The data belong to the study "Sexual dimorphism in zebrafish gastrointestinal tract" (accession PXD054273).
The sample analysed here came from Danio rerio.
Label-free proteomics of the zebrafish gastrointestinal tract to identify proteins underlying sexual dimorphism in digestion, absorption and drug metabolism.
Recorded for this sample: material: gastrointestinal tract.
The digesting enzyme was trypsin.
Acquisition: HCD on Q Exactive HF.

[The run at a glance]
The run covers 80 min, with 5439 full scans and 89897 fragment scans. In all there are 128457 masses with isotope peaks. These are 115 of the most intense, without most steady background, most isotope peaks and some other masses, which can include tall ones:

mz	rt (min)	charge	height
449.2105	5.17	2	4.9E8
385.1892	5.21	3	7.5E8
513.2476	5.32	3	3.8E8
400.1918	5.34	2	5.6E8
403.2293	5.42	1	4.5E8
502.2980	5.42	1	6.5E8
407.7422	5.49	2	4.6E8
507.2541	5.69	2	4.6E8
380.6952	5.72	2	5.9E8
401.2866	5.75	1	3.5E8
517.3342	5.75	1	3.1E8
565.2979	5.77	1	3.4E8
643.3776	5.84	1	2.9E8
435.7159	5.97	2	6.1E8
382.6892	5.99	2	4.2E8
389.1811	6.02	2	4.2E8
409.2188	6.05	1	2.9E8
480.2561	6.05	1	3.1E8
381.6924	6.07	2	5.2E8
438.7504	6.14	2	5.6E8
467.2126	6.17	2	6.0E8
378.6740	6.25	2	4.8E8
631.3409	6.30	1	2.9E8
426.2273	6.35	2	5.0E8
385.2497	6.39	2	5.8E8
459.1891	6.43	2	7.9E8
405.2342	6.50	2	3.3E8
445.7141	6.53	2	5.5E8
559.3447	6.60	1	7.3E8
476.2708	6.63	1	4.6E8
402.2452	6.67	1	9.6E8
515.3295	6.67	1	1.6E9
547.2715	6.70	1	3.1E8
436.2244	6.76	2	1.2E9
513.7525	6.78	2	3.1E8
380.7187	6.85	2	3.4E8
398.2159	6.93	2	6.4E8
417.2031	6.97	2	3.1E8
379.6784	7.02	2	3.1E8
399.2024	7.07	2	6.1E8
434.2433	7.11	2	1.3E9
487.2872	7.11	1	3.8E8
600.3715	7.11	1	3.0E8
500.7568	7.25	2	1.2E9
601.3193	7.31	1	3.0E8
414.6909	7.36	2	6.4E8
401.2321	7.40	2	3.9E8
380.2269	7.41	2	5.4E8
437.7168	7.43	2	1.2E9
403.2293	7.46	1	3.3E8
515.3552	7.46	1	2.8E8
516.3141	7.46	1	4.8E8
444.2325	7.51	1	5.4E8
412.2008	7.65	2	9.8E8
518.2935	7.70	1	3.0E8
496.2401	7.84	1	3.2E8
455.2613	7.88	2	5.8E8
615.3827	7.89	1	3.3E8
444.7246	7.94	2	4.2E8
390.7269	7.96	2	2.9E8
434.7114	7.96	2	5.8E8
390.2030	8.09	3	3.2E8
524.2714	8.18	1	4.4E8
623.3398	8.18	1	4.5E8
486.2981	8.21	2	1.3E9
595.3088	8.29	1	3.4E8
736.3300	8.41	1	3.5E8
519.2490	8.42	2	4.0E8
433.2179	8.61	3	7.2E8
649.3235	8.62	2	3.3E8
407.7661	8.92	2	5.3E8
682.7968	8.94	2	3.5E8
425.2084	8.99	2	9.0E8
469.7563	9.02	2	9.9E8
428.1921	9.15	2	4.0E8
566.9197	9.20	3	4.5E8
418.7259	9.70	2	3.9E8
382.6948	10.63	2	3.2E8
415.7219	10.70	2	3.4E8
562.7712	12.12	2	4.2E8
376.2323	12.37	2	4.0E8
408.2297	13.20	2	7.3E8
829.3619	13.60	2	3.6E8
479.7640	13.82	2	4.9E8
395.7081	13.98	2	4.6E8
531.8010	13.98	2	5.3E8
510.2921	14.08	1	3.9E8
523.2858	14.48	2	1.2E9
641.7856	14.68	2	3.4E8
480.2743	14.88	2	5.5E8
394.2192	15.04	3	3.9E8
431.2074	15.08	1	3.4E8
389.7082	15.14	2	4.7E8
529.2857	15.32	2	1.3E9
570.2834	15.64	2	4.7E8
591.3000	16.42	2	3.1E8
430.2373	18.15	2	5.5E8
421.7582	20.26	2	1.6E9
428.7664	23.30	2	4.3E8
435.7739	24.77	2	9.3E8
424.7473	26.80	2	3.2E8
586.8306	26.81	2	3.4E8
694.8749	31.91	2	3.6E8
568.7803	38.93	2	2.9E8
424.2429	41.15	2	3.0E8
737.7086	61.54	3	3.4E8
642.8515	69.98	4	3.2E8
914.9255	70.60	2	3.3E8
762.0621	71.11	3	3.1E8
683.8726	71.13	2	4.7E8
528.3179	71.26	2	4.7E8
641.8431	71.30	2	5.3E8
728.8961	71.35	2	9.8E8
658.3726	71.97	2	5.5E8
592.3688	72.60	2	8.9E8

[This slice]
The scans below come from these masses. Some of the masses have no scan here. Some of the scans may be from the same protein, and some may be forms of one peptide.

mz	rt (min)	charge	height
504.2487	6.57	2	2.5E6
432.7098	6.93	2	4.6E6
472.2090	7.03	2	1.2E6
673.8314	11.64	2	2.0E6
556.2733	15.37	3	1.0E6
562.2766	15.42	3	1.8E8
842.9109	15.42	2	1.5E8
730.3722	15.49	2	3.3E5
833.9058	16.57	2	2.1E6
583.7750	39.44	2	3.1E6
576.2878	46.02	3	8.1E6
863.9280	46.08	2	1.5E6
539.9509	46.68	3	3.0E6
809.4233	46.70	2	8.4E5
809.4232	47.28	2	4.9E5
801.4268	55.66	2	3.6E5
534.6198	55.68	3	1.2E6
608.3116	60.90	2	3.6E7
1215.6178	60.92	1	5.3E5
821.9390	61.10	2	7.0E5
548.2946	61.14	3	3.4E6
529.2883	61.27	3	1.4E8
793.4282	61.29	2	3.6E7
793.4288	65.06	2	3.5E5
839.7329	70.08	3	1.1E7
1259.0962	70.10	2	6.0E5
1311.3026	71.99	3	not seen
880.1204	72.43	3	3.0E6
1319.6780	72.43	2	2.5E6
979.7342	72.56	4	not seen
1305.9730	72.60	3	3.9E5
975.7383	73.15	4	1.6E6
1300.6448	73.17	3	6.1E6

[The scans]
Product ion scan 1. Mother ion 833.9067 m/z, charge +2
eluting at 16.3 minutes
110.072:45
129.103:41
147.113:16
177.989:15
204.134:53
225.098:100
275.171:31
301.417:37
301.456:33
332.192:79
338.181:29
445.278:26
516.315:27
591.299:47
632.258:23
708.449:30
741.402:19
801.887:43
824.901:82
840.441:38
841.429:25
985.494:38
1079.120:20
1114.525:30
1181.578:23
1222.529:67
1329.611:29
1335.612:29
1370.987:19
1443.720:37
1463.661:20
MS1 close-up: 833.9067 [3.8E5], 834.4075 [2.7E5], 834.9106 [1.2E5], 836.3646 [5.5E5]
Proposed sequence: HSLSQEEN[-17.0265]GSVAIGAGK
P(correct): 70%
Could also be: none
Fragment annotation: [(225.10, "b2"), (824.90, "precursor-H2O++"), (332.19, "y4"), (1222.53, "b12"), (204.13, "y2"), (110.07, "Imm-H"), (129.10, "y1-H2O"), (985.49, "y11"), (275.17, "y3"), (1114.53, "y12"), (338.18, "b3"), (1329.61, "y14"), (1335.61, "b13"), (516.32, "y6"), (445.28, "y5"), (1463.66, "b15"), (147.11, "y1")]

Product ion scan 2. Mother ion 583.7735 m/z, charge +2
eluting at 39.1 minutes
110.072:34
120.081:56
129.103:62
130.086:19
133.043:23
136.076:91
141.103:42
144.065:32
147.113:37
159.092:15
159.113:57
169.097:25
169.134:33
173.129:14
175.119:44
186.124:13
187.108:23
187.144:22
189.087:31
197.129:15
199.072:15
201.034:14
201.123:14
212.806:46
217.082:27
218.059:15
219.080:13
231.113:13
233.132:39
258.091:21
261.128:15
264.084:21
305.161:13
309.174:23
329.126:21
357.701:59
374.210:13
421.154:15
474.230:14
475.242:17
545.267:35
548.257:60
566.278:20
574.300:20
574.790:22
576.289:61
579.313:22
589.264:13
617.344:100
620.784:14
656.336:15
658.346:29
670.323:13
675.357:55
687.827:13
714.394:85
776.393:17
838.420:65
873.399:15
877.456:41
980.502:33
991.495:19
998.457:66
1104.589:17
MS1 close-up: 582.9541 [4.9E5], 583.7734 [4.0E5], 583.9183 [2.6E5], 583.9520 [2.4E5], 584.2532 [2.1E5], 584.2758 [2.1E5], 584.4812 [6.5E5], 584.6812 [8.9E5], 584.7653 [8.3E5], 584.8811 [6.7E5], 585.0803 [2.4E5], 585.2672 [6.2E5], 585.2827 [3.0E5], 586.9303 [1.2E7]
Proposed sequence: APC[+57.0215]YVTGWGR
P(correct): 99%
Could also be: none
Fragment annotation: [(136.08, "Imm-Y"), (998.46, "y8"), (838.42, "y7"), (576.29, "y5"), (548.26, "y9++"), (675.36, "y6"), (175.12, "y1"), (141.10, "a2"), (169.10, "b2"), (133.04, "Imm-C(cam)"), (329.13, "b3"), (475.24, "y4"), (421.15, "PC[+57.0215]Y internal"), (159.09, "Imm-W")]

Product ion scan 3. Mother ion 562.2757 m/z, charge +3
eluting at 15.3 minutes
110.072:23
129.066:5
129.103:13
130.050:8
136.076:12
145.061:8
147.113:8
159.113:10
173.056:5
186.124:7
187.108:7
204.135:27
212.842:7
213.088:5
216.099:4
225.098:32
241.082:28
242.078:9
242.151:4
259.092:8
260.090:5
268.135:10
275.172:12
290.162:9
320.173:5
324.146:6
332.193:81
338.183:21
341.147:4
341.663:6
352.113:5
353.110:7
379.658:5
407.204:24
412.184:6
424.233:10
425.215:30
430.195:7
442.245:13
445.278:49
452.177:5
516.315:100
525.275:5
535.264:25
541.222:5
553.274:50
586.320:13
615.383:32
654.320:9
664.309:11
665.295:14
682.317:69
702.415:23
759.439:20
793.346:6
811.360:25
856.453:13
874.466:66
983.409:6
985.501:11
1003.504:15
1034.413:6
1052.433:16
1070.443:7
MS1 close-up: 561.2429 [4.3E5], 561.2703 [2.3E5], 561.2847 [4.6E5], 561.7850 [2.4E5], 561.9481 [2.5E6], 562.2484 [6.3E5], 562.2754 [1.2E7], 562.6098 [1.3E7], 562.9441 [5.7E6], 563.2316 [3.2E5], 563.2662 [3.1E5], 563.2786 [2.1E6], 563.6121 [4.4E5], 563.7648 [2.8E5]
Proposed sequence: HSLSQEEN[+0.9840]GSVAIGAGK
P(correct): 99%
Could also be: none
Fragment annotation: [(516.32, "y6"), (332.19, "y4"), (682.32, "b6"), (874.47, "y10"), (553.27, "b5"), (445.28, "y5"), (225.10, "b2"), (615.38, "y7"), (425.22, "b4"), (241.08, "EE-H2O internal"), (204.14, "y2"), (535.26, "b5-H2O"), (811.36, "b7"), (407.20, "b4-H2O"), (110.07, "Imm-H"), (702.42, "y8"), (338.18, "b3"), (759.44, "y9"), (1052.43, "b10-H2O"), (1003.50, "y11"), (665.30, "b6-NH3"), (856.45, "y10-H2O"), (129.10, "y1-H2O"), (275.17, "y3"), (985.50, "y11-H2O"), (664.31, "b6-H2O"), (268.14, "b5-H2O++"), (654.32, "a6"), (242.08, "N[+0.9840]GS-H2O internal"), (145.06, "GS internal"), (259.09, "EE internal"), (147.11, "y1"), (1070.44, "b10"), (186.12, "y2-H2O"), (187.11, "y2-NH3"), (341.66, "b6++"), (983.41, "b9"), (793.35, "b7-H2O"), (129.07, "GA internal"), (525.28, "a5"), (320.17, "b3-H2O"), (173.06, "N[+0.9840]G internal"), (260.09, "N[+0.9840]GS internal"), (242.15, "AIG internal"), (216.10, "SQ internal")]

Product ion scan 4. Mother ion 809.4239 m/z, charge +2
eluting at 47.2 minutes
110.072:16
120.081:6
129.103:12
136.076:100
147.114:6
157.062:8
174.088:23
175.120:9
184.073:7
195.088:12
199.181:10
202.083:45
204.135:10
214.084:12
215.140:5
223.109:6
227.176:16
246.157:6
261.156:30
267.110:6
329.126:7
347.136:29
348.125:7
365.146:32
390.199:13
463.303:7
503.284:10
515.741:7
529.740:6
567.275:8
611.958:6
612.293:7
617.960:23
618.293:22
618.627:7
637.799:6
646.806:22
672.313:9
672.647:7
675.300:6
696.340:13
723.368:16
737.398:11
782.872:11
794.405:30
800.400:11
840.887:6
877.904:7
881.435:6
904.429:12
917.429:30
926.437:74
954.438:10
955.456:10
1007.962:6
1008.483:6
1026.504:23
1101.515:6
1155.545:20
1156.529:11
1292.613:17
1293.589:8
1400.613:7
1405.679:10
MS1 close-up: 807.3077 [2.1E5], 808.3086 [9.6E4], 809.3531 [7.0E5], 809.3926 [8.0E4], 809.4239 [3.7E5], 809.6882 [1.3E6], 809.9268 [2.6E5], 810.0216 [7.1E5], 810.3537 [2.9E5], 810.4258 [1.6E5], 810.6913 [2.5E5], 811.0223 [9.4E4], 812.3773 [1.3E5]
Proposed sequence: IIVHEAW[+31.9898]NSFTIR
P(correct): 90%
Could also be: none
Fragment annotation: [(1026.50, "y8"), (646.81, "y10++"), (1155.55, "y9"), (1292.61, "y10"), (110.07, "Imm-H"), (227.18, "b2"), (696.34, "y11++"), (737.40, "y6"), (955.46, "y7"), (199.18, "a2"), (175.12, "y1"), (463.30, "b4"), (637.80, "y10-H2O++"), (120.08, "Imm-F"), (1008.48, "y8-H2O")]

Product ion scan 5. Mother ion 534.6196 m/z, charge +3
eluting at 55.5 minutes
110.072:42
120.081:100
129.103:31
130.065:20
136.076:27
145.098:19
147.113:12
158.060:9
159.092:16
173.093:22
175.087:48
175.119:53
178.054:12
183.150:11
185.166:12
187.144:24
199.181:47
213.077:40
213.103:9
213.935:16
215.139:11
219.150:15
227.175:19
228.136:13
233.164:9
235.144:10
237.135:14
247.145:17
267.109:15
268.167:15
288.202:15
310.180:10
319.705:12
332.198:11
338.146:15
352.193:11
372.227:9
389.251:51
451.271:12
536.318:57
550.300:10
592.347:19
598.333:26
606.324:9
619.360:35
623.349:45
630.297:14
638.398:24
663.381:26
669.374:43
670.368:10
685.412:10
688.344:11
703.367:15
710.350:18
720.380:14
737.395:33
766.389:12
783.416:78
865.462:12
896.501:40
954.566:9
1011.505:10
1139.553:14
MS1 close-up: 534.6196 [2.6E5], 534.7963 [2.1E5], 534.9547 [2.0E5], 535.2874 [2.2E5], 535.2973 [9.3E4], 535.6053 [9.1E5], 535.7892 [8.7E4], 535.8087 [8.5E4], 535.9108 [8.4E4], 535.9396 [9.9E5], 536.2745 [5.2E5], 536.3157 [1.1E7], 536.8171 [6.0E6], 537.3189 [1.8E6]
Against scan 4, the neutral mass is about 16.00 Da lighter. Recurring here: scan 4's b2, y1 and y6. Shifted by that mass, divided by the ion's charge: scan 4's y9 to 1139.55, y11++ to 688.34.
Proposed sequence: IIVHEAW[+15.9949]NSFTIR
P(correct): 90%
Could also be: none
Fragment annotation: [(120.08, "Imm-F"), (536.32, "y4"), (175.12, "y1"), (389.25, "y3"), (199.18, "a2"), (623.35, "y5"), (110.07, "Imm-H"), (737.40, "y6"), (663.38, "b6"), (187.14, "TI-CO internal"), (227.18, "b2"), (592.35, "b5"), (159.09, "Imm-W"), (267.11, "HE internal"), (288.20, "y2"), (338.15, "HEA internal"), (237.14, "VH internal"), (630.30, "y10-NH3++"), (1139.55, "y9"), (720.38, "y6-NH3"), (865.46, "b7"), (688.34, "y11++"), (332.20, "b6++"), (215.14, "TI internal"), (606.32, "y5-NH3"), (372.23, "y3-NH3")]

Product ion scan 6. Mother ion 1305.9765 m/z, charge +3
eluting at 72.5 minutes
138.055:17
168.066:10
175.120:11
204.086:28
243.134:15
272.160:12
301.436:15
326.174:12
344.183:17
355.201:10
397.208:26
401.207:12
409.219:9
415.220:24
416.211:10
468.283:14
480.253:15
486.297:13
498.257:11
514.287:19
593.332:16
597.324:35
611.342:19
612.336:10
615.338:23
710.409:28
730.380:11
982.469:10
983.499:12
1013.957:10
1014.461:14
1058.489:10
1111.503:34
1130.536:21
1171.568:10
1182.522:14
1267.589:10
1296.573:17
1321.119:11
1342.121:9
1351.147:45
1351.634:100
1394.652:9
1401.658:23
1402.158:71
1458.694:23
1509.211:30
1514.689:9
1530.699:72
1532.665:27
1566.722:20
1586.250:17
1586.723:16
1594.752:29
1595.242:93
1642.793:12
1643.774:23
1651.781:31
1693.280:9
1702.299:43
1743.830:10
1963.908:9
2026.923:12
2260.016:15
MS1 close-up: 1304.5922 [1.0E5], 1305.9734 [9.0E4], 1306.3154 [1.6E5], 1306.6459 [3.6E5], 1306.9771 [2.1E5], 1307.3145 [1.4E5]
Proposed sequence: LETAVTIGDTITPAC[+57.0215]LPEAGYVLPHNAPC[+57.0215]YVTGW[+15.9949]GR
P(correct): 30%
Could also be: none
Fragment annotation: [(1595.24, "y29++ iso1"), (1530.70, "y13"), (1402.16, "y25++ iso1"), (1351.15, "y24++"), (597.32, "b6-H2O"), (1111.50, "y9"), (1594.75, "y29++"), (710.41, "b7-H2O"), (397.21, "b4-H2O"), (415.22, "b4"), (1643.77, "y14"), (615.34, "b6"), (1401.66, "y25++"), (1130.54, "y20++"), (514.29, "b5"), (1586.25, "y29-NH3++"), (344.18, "b3"), (1296.57, "y11"), (243.13, "b2"), (1182.52, "y10"), (1014.46, "y8"), (486.30, "a5"), (983.50, "b10-H2O"), (401.21, "ETAV internal"), (272.16, "TAV internal"), (1642.79, "y30-NH3++"), (326.17, "b3-H2O"), (175.12, "y1"), (1342.12, "y24-H2O++"), (1693.28, "y31-NH3++")]

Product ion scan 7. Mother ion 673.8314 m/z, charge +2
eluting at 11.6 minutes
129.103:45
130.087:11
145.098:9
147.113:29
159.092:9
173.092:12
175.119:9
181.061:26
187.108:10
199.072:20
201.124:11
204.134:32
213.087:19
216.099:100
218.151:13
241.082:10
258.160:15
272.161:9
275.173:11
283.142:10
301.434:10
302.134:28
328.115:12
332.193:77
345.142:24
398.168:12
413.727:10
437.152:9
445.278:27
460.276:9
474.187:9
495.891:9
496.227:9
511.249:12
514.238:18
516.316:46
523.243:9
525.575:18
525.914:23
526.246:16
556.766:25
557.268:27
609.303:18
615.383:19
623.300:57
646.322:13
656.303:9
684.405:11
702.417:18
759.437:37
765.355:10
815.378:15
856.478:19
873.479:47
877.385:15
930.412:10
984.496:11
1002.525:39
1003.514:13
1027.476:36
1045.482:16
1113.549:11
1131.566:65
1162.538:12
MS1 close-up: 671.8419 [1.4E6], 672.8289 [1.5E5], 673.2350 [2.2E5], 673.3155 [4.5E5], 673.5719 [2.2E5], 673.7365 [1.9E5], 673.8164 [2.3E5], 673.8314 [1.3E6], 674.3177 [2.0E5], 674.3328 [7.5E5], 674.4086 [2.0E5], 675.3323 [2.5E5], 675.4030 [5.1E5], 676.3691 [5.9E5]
Against scan 3, this peptide measures about 338.16 Da lighter. The peaks in common include that scan's y2, y3, y4, y5, y6, y7, y8 and y9.
Proposed sequence: SQEENGSVAIGAGK
P(correct): 99%
Could also be: none
Fragment annotation: [(216.10, "b2"), (332.19, "y4"), (1131.57, "y12"), (873.48, "y10"), (516.32, "y6"), (129.10, "y1-H2O"), (1002.53, "y11"), (759.44, "y9"), (204.13, "y2"), (147.11, "y1"), (445.28, "y5"), (345.14, "b3"), (199.07, "b2-NH3"), (615.38, "y7"), (702.42, "y8"), (328.12, "b3-NH3"), (1113.55, "y12-H2O"), (275.17, "y3"), (684.41, "y8-H2O"), (130.09, "y1-NH3"), (187.11, "y2-NH3"), (474.19, "b4")]

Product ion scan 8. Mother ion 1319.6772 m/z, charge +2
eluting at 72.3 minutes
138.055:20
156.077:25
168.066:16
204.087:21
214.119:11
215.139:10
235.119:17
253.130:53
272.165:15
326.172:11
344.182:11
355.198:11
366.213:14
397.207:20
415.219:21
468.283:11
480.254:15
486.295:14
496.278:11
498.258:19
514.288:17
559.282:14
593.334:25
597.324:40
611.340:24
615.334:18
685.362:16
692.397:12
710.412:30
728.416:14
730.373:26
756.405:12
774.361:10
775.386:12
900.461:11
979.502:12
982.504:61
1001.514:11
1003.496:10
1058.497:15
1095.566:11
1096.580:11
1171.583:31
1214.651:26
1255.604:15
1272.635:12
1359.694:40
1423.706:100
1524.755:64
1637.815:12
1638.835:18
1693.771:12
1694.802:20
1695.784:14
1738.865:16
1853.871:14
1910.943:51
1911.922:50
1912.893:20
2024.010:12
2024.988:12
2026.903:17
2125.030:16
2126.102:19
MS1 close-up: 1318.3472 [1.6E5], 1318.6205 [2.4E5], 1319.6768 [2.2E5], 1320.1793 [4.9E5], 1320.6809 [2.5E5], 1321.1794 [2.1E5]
Proposed sequence: LETAVTIGDTITPAC[+57.0215]LPEAGYVLPH
P(correct): 99%
Could also be: none
Fragment annotation: [(1423.71, "y13"), (1524.76, "y14"), (982.50, "y9"), (253.13, "y2"), (1910.94, "y18"), (597.32, "b6-H2O"), (710.41, "b7-H2O"), (156.08, "y1"), (415.22, "b4"), (397.21, "b4-H2O"), (615.33, "b6"), (1638.84, "b16-H2O"), (235.12, "y2-H2O"), (514.29, "b5"), (685.36, "y6"), (2125.03, "y20"), (1738.87, "y16"), (1255.60, "y11"), (728.42, "b7"), (486.30, "a5"), (366.21, "y3"), (2024.01, "y19"), (1637.82, "y15"), (756.41, "y7"), (1096.58, "b11-H2O"), (496.28, "b5-H2O"), (1095.57, "y10"), (326.17, "b3-H2O"), (1001.51, "b10"), (900.46, "b9"), (344.18, "b3"), (215.14, "a2"), (1003.50, "y19-H2O++")]

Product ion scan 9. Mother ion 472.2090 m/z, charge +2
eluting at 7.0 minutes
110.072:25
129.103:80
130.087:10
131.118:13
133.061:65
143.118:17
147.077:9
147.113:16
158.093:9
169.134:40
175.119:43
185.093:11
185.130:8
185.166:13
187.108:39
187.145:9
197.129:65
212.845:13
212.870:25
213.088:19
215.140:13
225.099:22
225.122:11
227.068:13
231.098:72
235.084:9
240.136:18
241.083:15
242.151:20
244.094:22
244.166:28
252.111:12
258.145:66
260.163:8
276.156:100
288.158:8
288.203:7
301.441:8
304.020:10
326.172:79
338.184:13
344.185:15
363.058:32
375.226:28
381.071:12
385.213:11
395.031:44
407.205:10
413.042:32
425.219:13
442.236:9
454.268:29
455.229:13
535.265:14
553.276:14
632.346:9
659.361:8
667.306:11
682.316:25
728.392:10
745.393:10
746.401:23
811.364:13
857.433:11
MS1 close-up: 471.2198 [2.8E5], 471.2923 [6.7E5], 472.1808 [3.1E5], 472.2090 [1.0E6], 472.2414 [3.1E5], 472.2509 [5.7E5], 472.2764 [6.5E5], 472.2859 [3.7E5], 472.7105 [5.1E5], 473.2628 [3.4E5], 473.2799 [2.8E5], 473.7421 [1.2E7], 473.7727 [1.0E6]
Against scan 3, this peptide measures about 741.40 Da lighter. Recurring here: that scan's b2, b3, b4, b5, b6 and b7. Shifted by that mass: scan 3's y10 to 133.06 (y1 here).
Proposed sequence: HSLSQEEN
P(correct): 99%
Could also be: none
Fragment annotation: [(133.06, "y1"), (110.07, "Imm-H"), (682.32, "b6"), (244.09, "y2-H2O"), (225.10, "b2"), (535.27, "b5-H2O"), (553.28, "b5"), (811.36, "b7"), (425.22, "b4"), (338.18, "b3"), (407.21, "b4-H2O")]

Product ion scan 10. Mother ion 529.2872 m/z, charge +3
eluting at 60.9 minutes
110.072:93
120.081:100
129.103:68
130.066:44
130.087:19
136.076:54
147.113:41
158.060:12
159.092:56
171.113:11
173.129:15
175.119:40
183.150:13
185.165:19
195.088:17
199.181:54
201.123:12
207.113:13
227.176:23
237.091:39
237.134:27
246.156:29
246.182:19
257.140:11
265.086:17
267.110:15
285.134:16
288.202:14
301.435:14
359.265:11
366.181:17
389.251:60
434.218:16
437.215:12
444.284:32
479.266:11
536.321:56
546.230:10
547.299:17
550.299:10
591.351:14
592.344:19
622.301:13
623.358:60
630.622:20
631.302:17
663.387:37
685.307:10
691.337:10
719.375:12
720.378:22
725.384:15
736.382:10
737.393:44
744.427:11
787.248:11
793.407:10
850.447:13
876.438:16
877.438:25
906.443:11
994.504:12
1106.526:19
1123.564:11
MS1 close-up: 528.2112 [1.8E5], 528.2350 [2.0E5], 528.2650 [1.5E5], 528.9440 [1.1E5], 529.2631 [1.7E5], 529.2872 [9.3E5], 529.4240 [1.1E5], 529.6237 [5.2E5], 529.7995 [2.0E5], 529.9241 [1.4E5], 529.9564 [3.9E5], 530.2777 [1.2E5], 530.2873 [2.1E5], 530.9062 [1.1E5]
Relative to scan 5, this peptide measures about 16.00 Da lighter. Shared peaks include that scan's b5, b6, y1, y2, y3, y4, y5 and y6. Moved by the same mass: scan 5's y9 to 1123.56.
Proposed sequence: IIVHEAWNSFTIR
P(correct): 99%
Could also be: none
Fragment annotation: [(120.08, "Imm-F"), (110.07, "Imm-H"), (389.25, "y3"), (623.36, "y5"), (536.32, "y4"), (159.09, "Imm-W"), (199.18, "a2"), (737.39, "y6"), (175.12, "y1"), (663.39, "b6"), (237.13, "VH internal"), (227.18, "b2"), (720.38, "y6-NH3"), (592.34, "b5"), (1106.53, "y9-NH3"), (366.18, "VHE internal"), (267.11, "HE internal"), (288.20, "y2"), (622.30, "y10-NH3++"), (719.38, "y6-H2O"), (437.22, "VHEA internal"), (994.50, "y8"), (906.44, "y7-NH3"), (479.27, "IVHE internal"), (1123.56, "y9")]

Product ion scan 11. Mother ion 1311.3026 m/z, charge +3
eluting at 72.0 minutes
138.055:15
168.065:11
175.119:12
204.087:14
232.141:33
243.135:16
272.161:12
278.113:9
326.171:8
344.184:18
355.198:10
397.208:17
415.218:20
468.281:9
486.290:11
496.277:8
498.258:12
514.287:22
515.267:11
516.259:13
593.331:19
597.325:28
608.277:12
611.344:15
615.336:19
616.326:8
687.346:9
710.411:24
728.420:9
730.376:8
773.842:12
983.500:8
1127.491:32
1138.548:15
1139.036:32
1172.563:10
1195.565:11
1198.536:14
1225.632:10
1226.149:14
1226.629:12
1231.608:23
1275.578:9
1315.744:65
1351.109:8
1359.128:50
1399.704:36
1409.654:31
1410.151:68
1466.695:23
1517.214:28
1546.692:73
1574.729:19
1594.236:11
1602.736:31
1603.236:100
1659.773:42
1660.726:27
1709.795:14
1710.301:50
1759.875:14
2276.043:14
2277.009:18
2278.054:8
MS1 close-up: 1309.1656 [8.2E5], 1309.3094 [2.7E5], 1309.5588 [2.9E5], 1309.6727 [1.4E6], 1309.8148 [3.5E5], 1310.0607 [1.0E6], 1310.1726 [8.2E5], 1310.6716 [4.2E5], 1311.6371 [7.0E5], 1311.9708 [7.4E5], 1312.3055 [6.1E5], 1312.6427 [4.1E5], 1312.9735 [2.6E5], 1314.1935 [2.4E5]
Proposed sequence: LETAVTIGDTITPAC[+57.0215]LPEAGYVLPHNAPC[+57.0215]YVTGW[+31.9898]GR
P(correct): 40%
Could also be: none
Fragment annotation: [(1603.24, "y29++ iso1"), (1546.69, "y13"), (1410.15, "y25++ iso1"), (1710.30, "y31++ iso1"), (1359.13, "y24++"), (1659.77, "y14"), (232.14, "y2"), (1127.49, "y9"), (1409.65, "y25++"), (1602.74, "y29++"), (597.33, "b6-H2O"), (710.41, "b7-H2O"), (514.29, "b5"), (415.22, "b4"), (615.34, "b6"), (344.18, "b3"), (397.21, "b4-H2O"), (243.14, "b2"), (1138.55, "y20++"), (1709.80, "y31++"), (1198.54, "y10"), (2276.04, "y20"), (608.28, "y5"), (773.84, "y13++"), (175.12, "y1"), (272.16, "TAV internal"), (1594.24, "y29-NH3++"), (486.29, "a5"), (728.42, "b7"), (326.17, "b3-H2O"), (496.28, "b5-H2O"), (983.50, "b10-H2O")]

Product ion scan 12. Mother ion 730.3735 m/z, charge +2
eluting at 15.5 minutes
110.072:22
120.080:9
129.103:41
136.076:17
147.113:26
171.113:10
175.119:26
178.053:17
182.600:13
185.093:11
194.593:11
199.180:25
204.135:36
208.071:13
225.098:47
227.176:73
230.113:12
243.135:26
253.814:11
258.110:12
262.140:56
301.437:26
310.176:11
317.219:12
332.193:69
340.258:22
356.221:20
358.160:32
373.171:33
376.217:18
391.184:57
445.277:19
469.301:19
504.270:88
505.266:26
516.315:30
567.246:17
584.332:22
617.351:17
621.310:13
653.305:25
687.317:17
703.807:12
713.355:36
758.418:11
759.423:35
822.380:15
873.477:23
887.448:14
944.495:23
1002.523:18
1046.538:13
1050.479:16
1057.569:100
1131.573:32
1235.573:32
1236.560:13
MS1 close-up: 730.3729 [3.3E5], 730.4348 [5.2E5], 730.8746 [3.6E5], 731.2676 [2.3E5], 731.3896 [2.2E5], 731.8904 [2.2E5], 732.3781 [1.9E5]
Against scan 7, the neutral mass is about 113.08 Da heavier. Shared peaks include that scan's y1, y2, y4, y5, y6, y10, y11 and y12.
Proposed sequence: LSQEENGSVAIGAGK
P(correct): 99%
Could also be: none
Fragment annotation: [(332.19, "y4"), (129.10, "y1-H2O"), (204.14, "y2"), (1131.57, "y12"), (516.32, "y6"), (147.11, "y1"), (873.48, "y10"), (445.28, "y5"), (1002.52, "y11"), (621.31, "y13-H2O++")]

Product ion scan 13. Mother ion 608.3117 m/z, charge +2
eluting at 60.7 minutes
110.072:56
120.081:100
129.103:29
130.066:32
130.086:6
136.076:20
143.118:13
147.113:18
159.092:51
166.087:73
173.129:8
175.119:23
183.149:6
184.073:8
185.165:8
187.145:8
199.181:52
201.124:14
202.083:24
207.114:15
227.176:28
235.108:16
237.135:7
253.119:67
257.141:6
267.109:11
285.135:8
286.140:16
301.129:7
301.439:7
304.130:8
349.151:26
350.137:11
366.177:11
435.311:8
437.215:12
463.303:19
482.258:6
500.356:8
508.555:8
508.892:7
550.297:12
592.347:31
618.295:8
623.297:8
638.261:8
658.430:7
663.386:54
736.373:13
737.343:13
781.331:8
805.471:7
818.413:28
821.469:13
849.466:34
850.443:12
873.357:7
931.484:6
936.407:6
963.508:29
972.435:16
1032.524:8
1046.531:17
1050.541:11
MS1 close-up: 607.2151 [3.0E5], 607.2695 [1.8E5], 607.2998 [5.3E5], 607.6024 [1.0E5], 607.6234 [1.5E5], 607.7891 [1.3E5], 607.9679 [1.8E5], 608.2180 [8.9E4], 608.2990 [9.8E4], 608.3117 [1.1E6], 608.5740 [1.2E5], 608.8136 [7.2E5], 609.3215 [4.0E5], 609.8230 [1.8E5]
Compared with scan 10, the neutral mass is about 370.23 Da lighter. The peaks in common include scan 10's b2, b5 and b6. Moved by the same mass: scan 10's y4 to 166.09 (y1 here), y5 to 253.12 (y2 here).
Proposed sequence: IIVHEAWNSF
P(correct): 99%
Could also be: none
Fragment annotation: [(120.08, "Imm-F"), (166.09, "y1"), (253.12, "y2"), (110.07, "Imm-H"), (663.39, "b6"), (199.18, "a2"), (159.09, "Imm-W"), (849.47, "b7"), (592.35, "b5"), (963.51, "b8"), (227.18, "b2"), (349.15, "y3-H2O"), (202.08, "NS internal"), (463.30, "b4"), (235.11, "y2-H2O"), (821.47, "a7"), (437.22, "VHEA internal"), (350.14, "y3-NH3"), (1050.54, "b9"), (366.18, "VHE internal"), (267.11, "HE internal"), (1032.52, "b9-H2O"), (435.31, "a4"), (184.07, "NS-H2O internal"), (873.36, "y7-NH3"), (301.13, "WN internal"), (237.14, "VH internal"), (482.26, "b8++")]

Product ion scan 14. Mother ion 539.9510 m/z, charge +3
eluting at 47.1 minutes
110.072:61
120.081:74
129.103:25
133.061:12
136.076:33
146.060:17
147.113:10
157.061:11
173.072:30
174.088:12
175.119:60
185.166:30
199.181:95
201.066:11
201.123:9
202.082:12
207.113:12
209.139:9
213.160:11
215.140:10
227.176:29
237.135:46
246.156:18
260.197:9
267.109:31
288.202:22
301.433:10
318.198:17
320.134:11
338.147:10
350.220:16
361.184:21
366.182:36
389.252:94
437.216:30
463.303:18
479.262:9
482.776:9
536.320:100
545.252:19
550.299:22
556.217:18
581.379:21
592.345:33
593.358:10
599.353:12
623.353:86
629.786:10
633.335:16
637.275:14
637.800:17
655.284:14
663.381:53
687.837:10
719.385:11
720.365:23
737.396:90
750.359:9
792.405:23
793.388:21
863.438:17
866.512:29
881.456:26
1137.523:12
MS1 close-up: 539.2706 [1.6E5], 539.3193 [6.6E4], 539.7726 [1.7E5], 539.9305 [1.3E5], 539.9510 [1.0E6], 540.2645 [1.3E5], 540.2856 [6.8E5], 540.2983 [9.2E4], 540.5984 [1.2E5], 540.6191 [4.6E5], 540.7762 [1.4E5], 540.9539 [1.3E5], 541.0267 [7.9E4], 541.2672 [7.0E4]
Same neutral mass as scan 4, at another charge and at about the same time. Shared peaks include scan 4's b2, b4, y1 and y6.
Proposed sequence: IIVHEAW[+31.9898]NSFTIR
P(correct): 90%
Could also be: none
Fragment annotation: [(536.32, "y4"), (199.18, "a2"), (389.25, "y3"), (737.40, "y6"), (623.35, "y5"), (120.08, "Imm-F"), (110.07, "Imm-H"), (175.12, "y1"), (663.38, "b6"), (237.14, "VH internal"), (592.35, "b5"), (267.11, "HE internal"), (185.17, "IV-CO internal"), (437.22, "VHEA internal"), (227.18, "b2"), (881.46, "b7"), (720.37, "y6-NH3"), (288.20, "y2"), (556.22, "HEAW[+31.9898] internal"), (463.30, "b4"), (637.80, "y10-H2O++"), (863.44, "b7-H2O"), (350.22, "IVH internal"), (202.08, "NS internal"), (174.09, "NS-CO internal"), (213.16, "IV internal"), (719.39, "y6-H2O"), (320.13, "HEA-H2O internal"), (215.14, "TI internal"), (338.15, "HEA internal"), (209.14, "VH-CO internal"), (479.26, "IVHE internal")]

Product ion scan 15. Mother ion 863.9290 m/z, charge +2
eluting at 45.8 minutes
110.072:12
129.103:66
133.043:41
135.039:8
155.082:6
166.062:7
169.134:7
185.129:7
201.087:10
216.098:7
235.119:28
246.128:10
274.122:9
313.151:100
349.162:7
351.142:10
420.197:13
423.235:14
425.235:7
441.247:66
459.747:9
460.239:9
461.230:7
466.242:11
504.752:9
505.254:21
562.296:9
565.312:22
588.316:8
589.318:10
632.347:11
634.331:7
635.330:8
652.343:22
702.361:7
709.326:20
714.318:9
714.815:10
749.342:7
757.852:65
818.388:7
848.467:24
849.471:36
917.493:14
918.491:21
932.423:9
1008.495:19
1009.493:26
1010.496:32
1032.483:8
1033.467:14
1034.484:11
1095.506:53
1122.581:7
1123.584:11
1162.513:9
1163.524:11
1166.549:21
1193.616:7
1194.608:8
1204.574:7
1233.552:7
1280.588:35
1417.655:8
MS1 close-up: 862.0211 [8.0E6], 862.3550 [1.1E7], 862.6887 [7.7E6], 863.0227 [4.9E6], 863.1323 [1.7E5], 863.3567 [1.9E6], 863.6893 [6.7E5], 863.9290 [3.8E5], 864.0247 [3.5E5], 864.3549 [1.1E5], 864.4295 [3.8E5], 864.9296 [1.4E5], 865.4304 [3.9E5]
Proposed sequence: VLPHNAPC[+57.0215]YVTGWGR
P(correct): 85%
Could also be: none
Fragment annotation: [(757.85, "y13++"), (1095.51, "y9"), (133.04, "Imm-C(cam)"), (1280.59, "y11"), (1166.55, "y10"), (709.33, "y12++"), (420.20, "PHNA internal"), (110.07, "Imm-H"), (1034.48, "b9-H2O"), (632.35, "b6"), (1417.66, "y12"), (349.16, "PHN internal"), (749.34, "y13-NH3++")]

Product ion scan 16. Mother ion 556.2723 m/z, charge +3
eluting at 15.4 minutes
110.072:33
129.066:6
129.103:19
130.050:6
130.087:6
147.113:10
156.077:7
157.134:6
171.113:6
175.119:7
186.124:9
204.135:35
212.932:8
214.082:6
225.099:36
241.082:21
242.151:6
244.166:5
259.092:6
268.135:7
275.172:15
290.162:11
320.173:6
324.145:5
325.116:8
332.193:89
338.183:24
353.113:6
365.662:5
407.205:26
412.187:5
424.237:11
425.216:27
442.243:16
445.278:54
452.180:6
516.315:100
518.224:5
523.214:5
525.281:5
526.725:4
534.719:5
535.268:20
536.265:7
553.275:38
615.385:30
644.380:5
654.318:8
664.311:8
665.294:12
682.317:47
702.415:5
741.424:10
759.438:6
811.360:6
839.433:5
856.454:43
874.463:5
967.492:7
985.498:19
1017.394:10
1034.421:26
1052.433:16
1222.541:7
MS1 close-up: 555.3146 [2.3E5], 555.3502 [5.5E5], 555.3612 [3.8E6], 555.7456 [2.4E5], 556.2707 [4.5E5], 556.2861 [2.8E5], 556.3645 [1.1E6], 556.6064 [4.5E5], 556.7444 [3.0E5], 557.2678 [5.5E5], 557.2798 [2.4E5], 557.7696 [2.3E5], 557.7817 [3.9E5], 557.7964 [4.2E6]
Relative to scan 3, the neutral mass is about 18.01 Da lighter. Shared peaks include scan 3's y2, y3, y4, y5, y6, y7, y8 and y9. Moved by the same mass: scan 3's b10 to 1052.43, y10 to 856.45, y11 to 985.50.
Proposed sequence: HSLSQEEN[-17.0265]GSVAIGAGK
P(correct): 90%
Could also be: none
Fragment annotation: [(516.32, "y6"), (332.19, "y4"), (445.28, "y5"), (682.32, "b6"), (856.45, "y10"), (553.28, "b5"), (225.10, "b2"), (204.14, "y2"), (110.07, "Imm-H"), (615.39, "y7"), (425.22, "b4"), (1034.42, "b10-H2O"), (407.21, "b4-H2O"), (338.18, "b3"), (241.08, "EE-H2O internal"), (535.27, "b5-H2O"), (129.10, "y1-H2O"), (985.50, "y11"), (1052.43, "b10"), (275.17, "y3"), (665.29, "b6-NH3"), (147.11, "y1"), (741.42, "y9-H2O"), (186.12, "y2-H2O"), (654.32, "a6"), (664.31, "b6-H2O"), (967.49, "y11-H2O"), (1222.54, "b12"), (268.14, "b5-H2O++"), (129.07, "GA internal"), (259.09, "EE internal"), (130.09, "y1-NH3"), (759.44, "y9"), (242.15, "AIG internal"), (811.36, "b7"), (171.11, "VA internal"), (320.17, "b3-H2O"), (525.28, "a5"), (702.42, "y8"), (839.43, "y10-NH3")]

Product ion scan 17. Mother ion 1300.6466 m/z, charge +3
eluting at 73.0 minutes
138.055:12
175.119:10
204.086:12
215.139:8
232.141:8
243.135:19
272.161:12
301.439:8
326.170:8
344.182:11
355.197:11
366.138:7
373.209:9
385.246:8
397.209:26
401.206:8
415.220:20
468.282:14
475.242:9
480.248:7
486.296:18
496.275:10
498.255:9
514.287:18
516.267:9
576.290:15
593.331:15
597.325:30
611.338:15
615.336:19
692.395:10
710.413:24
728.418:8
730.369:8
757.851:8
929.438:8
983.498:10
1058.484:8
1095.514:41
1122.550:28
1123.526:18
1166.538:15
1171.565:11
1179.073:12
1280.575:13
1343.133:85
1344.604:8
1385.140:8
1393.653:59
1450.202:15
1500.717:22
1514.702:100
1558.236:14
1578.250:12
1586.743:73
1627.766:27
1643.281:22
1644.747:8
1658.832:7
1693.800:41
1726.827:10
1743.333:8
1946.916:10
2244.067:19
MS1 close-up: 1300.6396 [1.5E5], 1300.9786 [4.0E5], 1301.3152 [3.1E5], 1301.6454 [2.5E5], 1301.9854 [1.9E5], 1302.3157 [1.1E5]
Against scan 8, this peptide measures about 1261.58 Da heavier. Shared peaks include that scan's b3, b4, b5, b6 and b7. Moved by the same mass: scan 8's y2 to 1514.70 (y13 here), y3 to 1627.77 (y14 here), y6 to 1946.92 (y17 here), y9 to 2244.07 (y20 here).
Proposed sequence: LETAVTIGDTITPAC[+57.0215]LPEAGYVLPHNAPC[+57.0215]YVTGWGR
P(correct): 99%
Could also be: none
Fragment annotation: [(1514.70, "y13"), (1343.13, "y24++"), (1586.74, "y29++"), (1393.65, "y25++"), (1693.80, "y31++"), (1095.51, "y9"), (597.33, "b6-H2O"), (1122.55, "y20++"), (1627.77, "y14"), (397.21, "b4-H2O"), (710.41, "b7-H2O"), (1500.72, "y27++"), (1643.28, "y30++"), (415.22, "b4"), (243.14, "b2"), (2244.07, "y20"), (615.34, "b6"), (514.29, "b5"), (1166.54, "y10"), (1450.20, "y26++"), (576.29, "y5"), (1558.24, "y28++"), (1280.58, "y11"), (1578.25, "y29-NH3++"), (272.16, "TAV internal"), (1179.07, "y21++"), (344.18, "b3"), (175.12, "y1"), (983.50, "b10-H2O"), (1726.83, "y15"), (1946.92, "y17"), (496.28, "b5-H2O"), (373.21, "TAVT internal"), (475.24, "y4"), (215.14, "a2"), (401.21, "ETAV internal"), (326.17, "b3-H2O"), (757.85, "y13++"), (385.25, "AVTI internal"), (1743.33, "y32++"), (1385.14, "y25-NH3++"), (728.42, "b7"), (232.14, "y2")]

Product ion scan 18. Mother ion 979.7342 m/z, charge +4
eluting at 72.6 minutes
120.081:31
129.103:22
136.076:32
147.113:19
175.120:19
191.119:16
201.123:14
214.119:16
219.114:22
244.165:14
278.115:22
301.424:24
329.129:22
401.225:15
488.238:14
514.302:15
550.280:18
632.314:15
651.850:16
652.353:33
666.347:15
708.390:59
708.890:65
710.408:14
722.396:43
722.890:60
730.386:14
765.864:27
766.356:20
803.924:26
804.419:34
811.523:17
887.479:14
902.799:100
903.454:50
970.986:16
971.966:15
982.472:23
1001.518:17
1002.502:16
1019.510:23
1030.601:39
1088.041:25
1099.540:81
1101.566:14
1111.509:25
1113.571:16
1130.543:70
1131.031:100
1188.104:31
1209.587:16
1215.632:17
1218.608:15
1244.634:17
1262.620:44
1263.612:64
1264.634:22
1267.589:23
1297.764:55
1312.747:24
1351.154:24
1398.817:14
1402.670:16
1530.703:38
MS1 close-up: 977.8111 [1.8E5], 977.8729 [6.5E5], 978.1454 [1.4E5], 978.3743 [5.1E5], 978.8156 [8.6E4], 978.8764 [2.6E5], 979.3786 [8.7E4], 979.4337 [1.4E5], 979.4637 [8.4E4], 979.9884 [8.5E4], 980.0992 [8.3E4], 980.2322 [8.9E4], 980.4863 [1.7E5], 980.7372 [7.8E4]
Proposed sequence: LETAVTIGDTITPAC[+57.0215]LPEAGYVLPHNAPC[+57.0215]YVTGW[+15.9949]GR
P(correct): 25%
Could also be: LETAVTIGDTITPAC[+57.0215]LPEAGYVLPHNAP[+15.9949]C[+57.0215]YVTGWGR (confidence 10%)
Fragment annotation under the best match: [(1130.54, "y20++"), (1530.70, "y13"), (136.08, "Imm-Y"), (765.86, "y13++"), (1111.51, "y9"), (1351.15, "y24++"), (175.12, "y1"), (1215.63, "b12"), (1001.52, "b10"), (710.41, "b7-H2O")]

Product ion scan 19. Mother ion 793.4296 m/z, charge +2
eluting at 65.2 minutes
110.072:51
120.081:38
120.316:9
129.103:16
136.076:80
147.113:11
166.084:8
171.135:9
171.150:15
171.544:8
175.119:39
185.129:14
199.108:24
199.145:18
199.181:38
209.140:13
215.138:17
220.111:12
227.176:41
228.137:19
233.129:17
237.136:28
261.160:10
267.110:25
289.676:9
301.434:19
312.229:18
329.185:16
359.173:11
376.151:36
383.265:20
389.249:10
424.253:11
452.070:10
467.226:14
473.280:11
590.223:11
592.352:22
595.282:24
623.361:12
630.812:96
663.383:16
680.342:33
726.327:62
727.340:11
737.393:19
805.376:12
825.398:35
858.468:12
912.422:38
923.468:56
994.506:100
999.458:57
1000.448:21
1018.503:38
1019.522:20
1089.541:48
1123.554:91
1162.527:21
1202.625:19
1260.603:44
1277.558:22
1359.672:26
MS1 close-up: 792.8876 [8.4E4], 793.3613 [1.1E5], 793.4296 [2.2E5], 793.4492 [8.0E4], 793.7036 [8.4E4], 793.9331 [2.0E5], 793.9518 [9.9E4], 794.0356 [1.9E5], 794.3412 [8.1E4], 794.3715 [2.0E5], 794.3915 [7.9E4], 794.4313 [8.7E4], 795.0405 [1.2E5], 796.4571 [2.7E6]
The same neutral mass as scan 10, at another charge, but 4 min later. Recurring here: scan 10's b5, b6, y1, y3, y5, y6, y8 and y9.
Proposed sequence: IIVHEAWNSFTIR
P(correct): 99%
Could also be: none
Fragment annotation: [(994.51, "y8"), (630.81, "y10++"), (1123.55, "y9"), (923.47, "y7"), (110.07, "Imm-H"), (1260.60, "y10"), (227.18, "b2"), (175.12, "y1"), (120.08, "Imm-F"), (199.18, "a2"), (680.34, "y11++"), (237.14, "VH internal"), (1359.67, "y11"), (267.11, "HE internal"), (592.35, "b5"), (737.39, "y6"), (215.14, "TI internal"), (663.38, "b6"), (209.14, "VH-CO internal"), (623.36, "y5"), (389.25, "y3")]
Further peaks fit a co-eluting peptide: INTLNQGTPYDYSSVMQYER, charge 3, m/z 793.70; its peaks: b3 329.19, y3 467.23, y4 595.28, y5 726.33, y7 912.42, y8 999.46

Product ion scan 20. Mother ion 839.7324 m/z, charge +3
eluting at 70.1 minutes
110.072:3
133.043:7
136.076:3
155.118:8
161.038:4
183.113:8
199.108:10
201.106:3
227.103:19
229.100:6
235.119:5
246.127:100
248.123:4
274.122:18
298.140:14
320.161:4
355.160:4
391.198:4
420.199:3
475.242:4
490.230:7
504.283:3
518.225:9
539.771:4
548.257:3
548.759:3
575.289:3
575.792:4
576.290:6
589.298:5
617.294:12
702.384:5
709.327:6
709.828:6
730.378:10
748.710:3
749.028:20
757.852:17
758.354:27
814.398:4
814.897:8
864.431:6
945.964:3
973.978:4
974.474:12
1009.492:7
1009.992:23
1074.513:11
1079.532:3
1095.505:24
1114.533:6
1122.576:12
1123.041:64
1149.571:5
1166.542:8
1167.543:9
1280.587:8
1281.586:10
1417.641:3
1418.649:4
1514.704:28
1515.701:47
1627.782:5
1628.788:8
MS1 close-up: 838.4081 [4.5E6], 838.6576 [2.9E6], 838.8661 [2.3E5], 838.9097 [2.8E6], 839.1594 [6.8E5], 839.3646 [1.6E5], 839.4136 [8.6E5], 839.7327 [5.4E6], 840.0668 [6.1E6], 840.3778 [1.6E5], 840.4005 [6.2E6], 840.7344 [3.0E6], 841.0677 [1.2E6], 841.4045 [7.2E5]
Relative to scan 15, this peptide measures about 790.33 Da heavier. Shared peaks include scan 15's y9, y10, y11, y12, y12++ and y13++.
Proposed sequence: C[+57.0215]LPEAGYVLPHNAPC[+57.0215]YVTGWGR
P(correct): 99%
Could also be: none
Fragment annotation: [(246.13, "a2"), (1515.70, "y13 iso1"), (1514.70, "y13"), (758.35, "y13++ iso1"), (1095.51, "y9"), (274.12, "b2"), (757.85, "y13++"), (298.14, "PEA internal"), (617.29, "PEAGYV internal"), (1281.59, "y11 iso1"), (1167.54, "y10 iso1"), (518.23, "PEAGY internal"), (1166.54, "y10"), (1280.59, "y11"), (1628.79, "y14 iso1"), (814.90, "y14++ iso1"), (1009.49, "y18++"), (133.04, "a1"), (576.29, "y5"), (709.83, "y12++ iso1"), (709.33, "y12++"), (1627.78, "y14"), (1418.65, "y12 iso1"), (973.98, "y17++"), (391.20, "AGYV internal"), (475.24, "y4"), (320.16, "GYV internal"), (355.16, "PEAG internal"), (814.40, "y14++"), (420.20, "PHNA internal"), (136.08, "Imm-Y"), (548.76, "y9++ iso1"), (1417.64, "y12"), (548.26, "y9++"), (110.07, "Imm-H")]

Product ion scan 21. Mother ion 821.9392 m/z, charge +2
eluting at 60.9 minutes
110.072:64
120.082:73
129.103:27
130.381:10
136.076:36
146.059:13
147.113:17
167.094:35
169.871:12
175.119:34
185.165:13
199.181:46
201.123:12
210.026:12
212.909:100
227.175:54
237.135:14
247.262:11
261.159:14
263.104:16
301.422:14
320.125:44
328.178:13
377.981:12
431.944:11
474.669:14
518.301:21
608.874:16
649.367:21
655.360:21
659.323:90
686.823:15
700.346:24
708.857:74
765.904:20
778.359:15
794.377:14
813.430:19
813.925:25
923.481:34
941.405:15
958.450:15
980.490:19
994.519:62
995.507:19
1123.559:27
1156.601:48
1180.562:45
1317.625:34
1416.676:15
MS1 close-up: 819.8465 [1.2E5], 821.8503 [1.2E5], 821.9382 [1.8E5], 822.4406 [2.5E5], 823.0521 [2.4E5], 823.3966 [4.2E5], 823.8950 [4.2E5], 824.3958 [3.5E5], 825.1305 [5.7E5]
Proposed sequence: IIVH[+57.0215]EAWNSFTIR
P(correct): 50%
Could also be: IIVHE[+57.0215]AWNSFTIR (confidence 25%)
Fragment annotation under the best match: [(659.32, "y10++"), (708.86, "y11++"), (120.08, "Imm-F"), (110.07, "Imm-H"), (994.52, "y8"), (227.18, "b2"), (199.18, "a2"), (175.12, "y1"), (923.48, "y7"), (1317.63, "y10"), (1123.56, "y9"), (813.93, "precursor-NH3++ iso1"), (700.35, "y11-NH3++"), (649.37, "b5"), (518.30, "y4-H2O"), (813.43, "precursor-NH3++"), (1416.68, "y11")]

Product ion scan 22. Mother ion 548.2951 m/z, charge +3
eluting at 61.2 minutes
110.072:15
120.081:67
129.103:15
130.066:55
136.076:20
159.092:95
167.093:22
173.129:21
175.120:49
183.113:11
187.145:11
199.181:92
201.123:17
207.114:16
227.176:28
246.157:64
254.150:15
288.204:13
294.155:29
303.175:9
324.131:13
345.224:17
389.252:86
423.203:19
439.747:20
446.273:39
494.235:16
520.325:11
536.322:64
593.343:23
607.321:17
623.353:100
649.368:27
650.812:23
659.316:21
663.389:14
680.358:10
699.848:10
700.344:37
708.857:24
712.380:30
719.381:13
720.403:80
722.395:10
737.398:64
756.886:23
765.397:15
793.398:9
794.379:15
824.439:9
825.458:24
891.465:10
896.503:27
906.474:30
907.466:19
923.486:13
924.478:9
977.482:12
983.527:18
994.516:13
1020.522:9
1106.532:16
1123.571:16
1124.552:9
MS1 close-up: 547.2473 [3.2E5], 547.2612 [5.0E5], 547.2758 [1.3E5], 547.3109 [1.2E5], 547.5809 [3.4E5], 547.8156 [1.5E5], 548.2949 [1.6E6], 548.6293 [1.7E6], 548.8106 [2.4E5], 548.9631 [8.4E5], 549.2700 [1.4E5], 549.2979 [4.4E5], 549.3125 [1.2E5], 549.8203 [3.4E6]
Compared with scan 19, this peptide measures about 57.02 Da heavier. Shared peaks include that scan's b2, y1, y3, y5, y6, y7, y8 and y9. Shifted by that mass, divided by the ion's charge: scan 19's b5 to 649.37, b6 to 720.40, y10++ to 659.32, y11++ to 708.86.
Proposed sequence: IIVH[+57.0215]EAWNSFTIR
P(correct): 90%
Could also be: none
Fragment annotation: [(623.35, "y5"), (159.09, "Imm-W"), (199.18, "a2"), (389.25, "y3"), (720.40, "b6"), (120.08, "Imm-F"), (536.32, "y4"), (737.40, "y6"), (175.12, "y1"), (700.34, "y11-NH3++"), (906.47, "b7"), (294.16, "VH[+57.0215] internal"), (227.18, "b2"), (649.37, "b5"), (708.86, "y11++"), (650.81, "y10-NH3++"), (756.89, "y12-NH3++"), (659.32, "y10++"), (423.20, "VH[+57.0215]E internal"), (1123.57, "y9"), (1106.53, "y9-NH3"), (494.24, "VH[+57.0215]EA internal"), (765.40, "y12++"), (110.07, "Imm-H"), (719.38, "y6-H2O"), (923.49, "y7"), (994.52, "y8"), (324.13, "H[+57.0215]E internal"), (288.20, "y2"), (977.48, "y8-NH3"), (520.33, "b4"), (699.85, "y11-H2O++"), (1020.52, "b8"), (303.18, "y5-H2O++")]

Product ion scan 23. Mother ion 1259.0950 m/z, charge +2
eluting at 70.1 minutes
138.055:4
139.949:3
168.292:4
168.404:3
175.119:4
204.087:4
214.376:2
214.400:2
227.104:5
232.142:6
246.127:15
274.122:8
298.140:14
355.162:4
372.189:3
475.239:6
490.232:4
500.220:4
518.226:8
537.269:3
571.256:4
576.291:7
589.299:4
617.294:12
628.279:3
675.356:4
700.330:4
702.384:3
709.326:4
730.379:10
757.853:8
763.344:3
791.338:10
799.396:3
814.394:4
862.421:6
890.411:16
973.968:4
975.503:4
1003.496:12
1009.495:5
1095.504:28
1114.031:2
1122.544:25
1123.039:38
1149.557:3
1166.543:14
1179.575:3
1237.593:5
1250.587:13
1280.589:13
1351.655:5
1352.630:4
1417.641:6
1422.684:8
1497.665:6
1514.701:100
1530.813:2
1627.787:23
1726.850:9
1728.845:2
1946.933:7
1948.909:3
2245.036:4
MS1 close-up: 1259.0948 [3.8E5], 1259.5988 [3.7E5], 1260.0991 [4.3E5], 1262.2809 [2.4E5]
Same neutral mass as scan 20, in a different charge state and at about the same time. Shared peaks include that scan's y12, y12++, y13, y13++, y14, y14++, y17++ and y18++.
Proposed sequence: C[+57.0215]LPEAGYVLPHNAPC[+57.0215]YVTGWGR
P(correct): 99%
Could also be: none
Fragment annotation: [(1514.70, "y13"), (1123.04, "y20++ iso1"), (1095.50, "y9"), (1122.54, "y20++"), (1627.79, "y14"), (890.41, "b8"), (246.13, "a2"), (298.14, "PEA internal"), (1166.54, "y10"), (1280.59, "y11"), (1250.59, "precursor-NH3++"), (617.29, "PEAGYV internal"), (1003.50, "b9"), (791.34, "b7"), (1726.85, "y15"), (274.12, "b2"), (1422.68, "b13"), (757.85, "y13++"), (518.23, "PEAGY internal"), (1946.93, "y17"), (576.29, "y5"), (1417.64, "y12"), (232.14, "y2"), (1497.67, "y13-NH3"), (475.24, "y4"), (227.10, "PE internal"), (1237.59, "b11"), (1009.50, "y18++"), (1351.66, "b12"), (709.33, "y12++"), (571.26, "b5"), (973.97, "y17++"), (500.22, "b4"), (355.16, "PEAG internal"), (175.12, "y1"), (975.50, "a9"), (814.39, "y14++"), (675.36, "y6"), (700.33, "y12-H2O++"), (628.28, "b6"), (763.34, "a7"), (1114.03, "y20-NH3++")]

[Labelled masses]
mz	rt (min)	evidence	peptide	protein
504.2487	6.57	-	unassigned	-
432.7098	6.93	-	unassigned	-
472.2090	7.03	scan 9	HSLSQEEN	ela2l
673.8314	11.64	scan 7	SQEENGSVAIGAGK	ela2l
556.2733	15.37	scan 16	HSLSQEEN[-17.0265]GSVAIGAGK	ela2l
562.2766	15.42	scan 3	HSLSQEEN[+0.9840]GSVAIGAGK	ela2l
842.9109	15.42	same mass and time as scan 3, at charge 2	HSLSQEEN[+0.9840]GSVAIGAGK	ela2l
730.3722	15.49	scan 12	LSQEENGSVAIGAGK	ela2l
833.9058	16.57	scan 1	HSLSQEEN[-17.0265]GSVAIGAGK (uncertain)	ela2l, if the peptide is right
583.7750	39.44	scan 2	APC[+57.0215]YVTGWGR	ela2l
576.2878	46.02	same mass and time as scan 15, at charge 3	VLPHNAPC[+57.0215]YVTGWGR	ela2l
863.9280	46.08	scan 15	VLPHNAPC[+57.0215]YVTGWGR	ela2l
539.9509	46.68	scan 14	IIVHEAW[+31.9898]NSFTIR	ela2l
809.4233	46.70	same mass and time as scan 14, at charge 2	IIVHEAW[+31.9898]NSFTIR	ela2l
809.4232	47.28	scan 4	IIVHEAW[+31.9898]NSFTIR	ela2l
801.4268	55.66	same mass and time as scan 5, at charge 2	IIVHEAW[+15.9949]NSFTIR	ela2l
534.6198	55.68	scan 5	IIVHEAW[+15.9949]NSFTIR	ela2l
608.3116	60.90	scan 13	IIVHEAWNSF	ela2l
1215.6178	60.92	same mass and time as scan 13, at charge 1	IIVHEAWNSF	ela2l
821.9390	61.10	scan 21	IIVH[+57.0215]EAWNSFTIR (only a guess)	ela2l, if the peptide is right
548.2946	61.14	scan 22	IIVH[+57.0215]EAWNSFTIR	ela2l
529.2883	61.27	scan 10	IIVHEAWNSFTIR	ela2l
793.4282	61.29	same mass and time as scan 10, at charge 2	IIVHEAWNSFTIR	ela2l
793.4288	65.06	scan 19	IIVHEAWNSFTIR	ela2l
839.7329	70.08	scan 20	C[+57.0215]LPEAGYVLPHNAPC[+57.0215]YVTGWGR	ela2l
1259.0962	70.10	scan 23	C[+57.0215]LPEAGYVLPHNAPC[+57.0215]YVTGWGR	ela2l
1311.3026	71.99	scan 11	LETAVTIGDTITPAC[+57.0215]LPEAGYVLPHNAPC[+57.0215]YVTGW[+31.9898]GR (only a guess)	ela2l, if the peptide is right
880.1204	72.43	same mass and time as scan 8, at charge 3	LETAVTIGDTITPAC[+57.0215]LPEAGYVLPH	ela2l
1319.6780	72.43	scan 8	LETAVTIGDTITPAC[+57.0215]LPEAGYVLPH	ela2l
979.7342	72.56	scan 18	LETAVTIGDTITPAC[+57.0215]LPEAGYVLPHNAPC[+57.0215]YVTGW[+15.9949]GR (only a guess)	ela2l, if the peptide is right
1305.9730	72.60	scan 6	LETAVTIGDTITPAC[+57.0215]LPEAGYVLPHNAPC[+57.0215]YVTGW[+15.9949]GR (only a guess)	ela2l, if the peptide is right
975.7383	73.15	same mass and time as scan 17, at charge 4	LETAVTIGDTITPAC[+57.0215]LPEAGYVLPHNAPC[+57.0215]YVTGWGR	ela2l
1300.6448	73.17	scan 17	LETAVTIGDTITPAC[+57.0215]LPEAGYVLPHNAPC[+57.0215]YVTGWGR	ela2l

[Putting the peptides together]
- Scans 2, 3, 4, 5, 7, 8, 9, 10, 12, 13, 14, 15, 16, 17, 19, 20, 22 and 23: 11 peptides of pancreatic elastase II (ela2l, Q7SZ51). These scans cover residues 88-117 and 125-160 of its 267 residues. Scans 1, 6, 11, 18 and 21 may belong here too.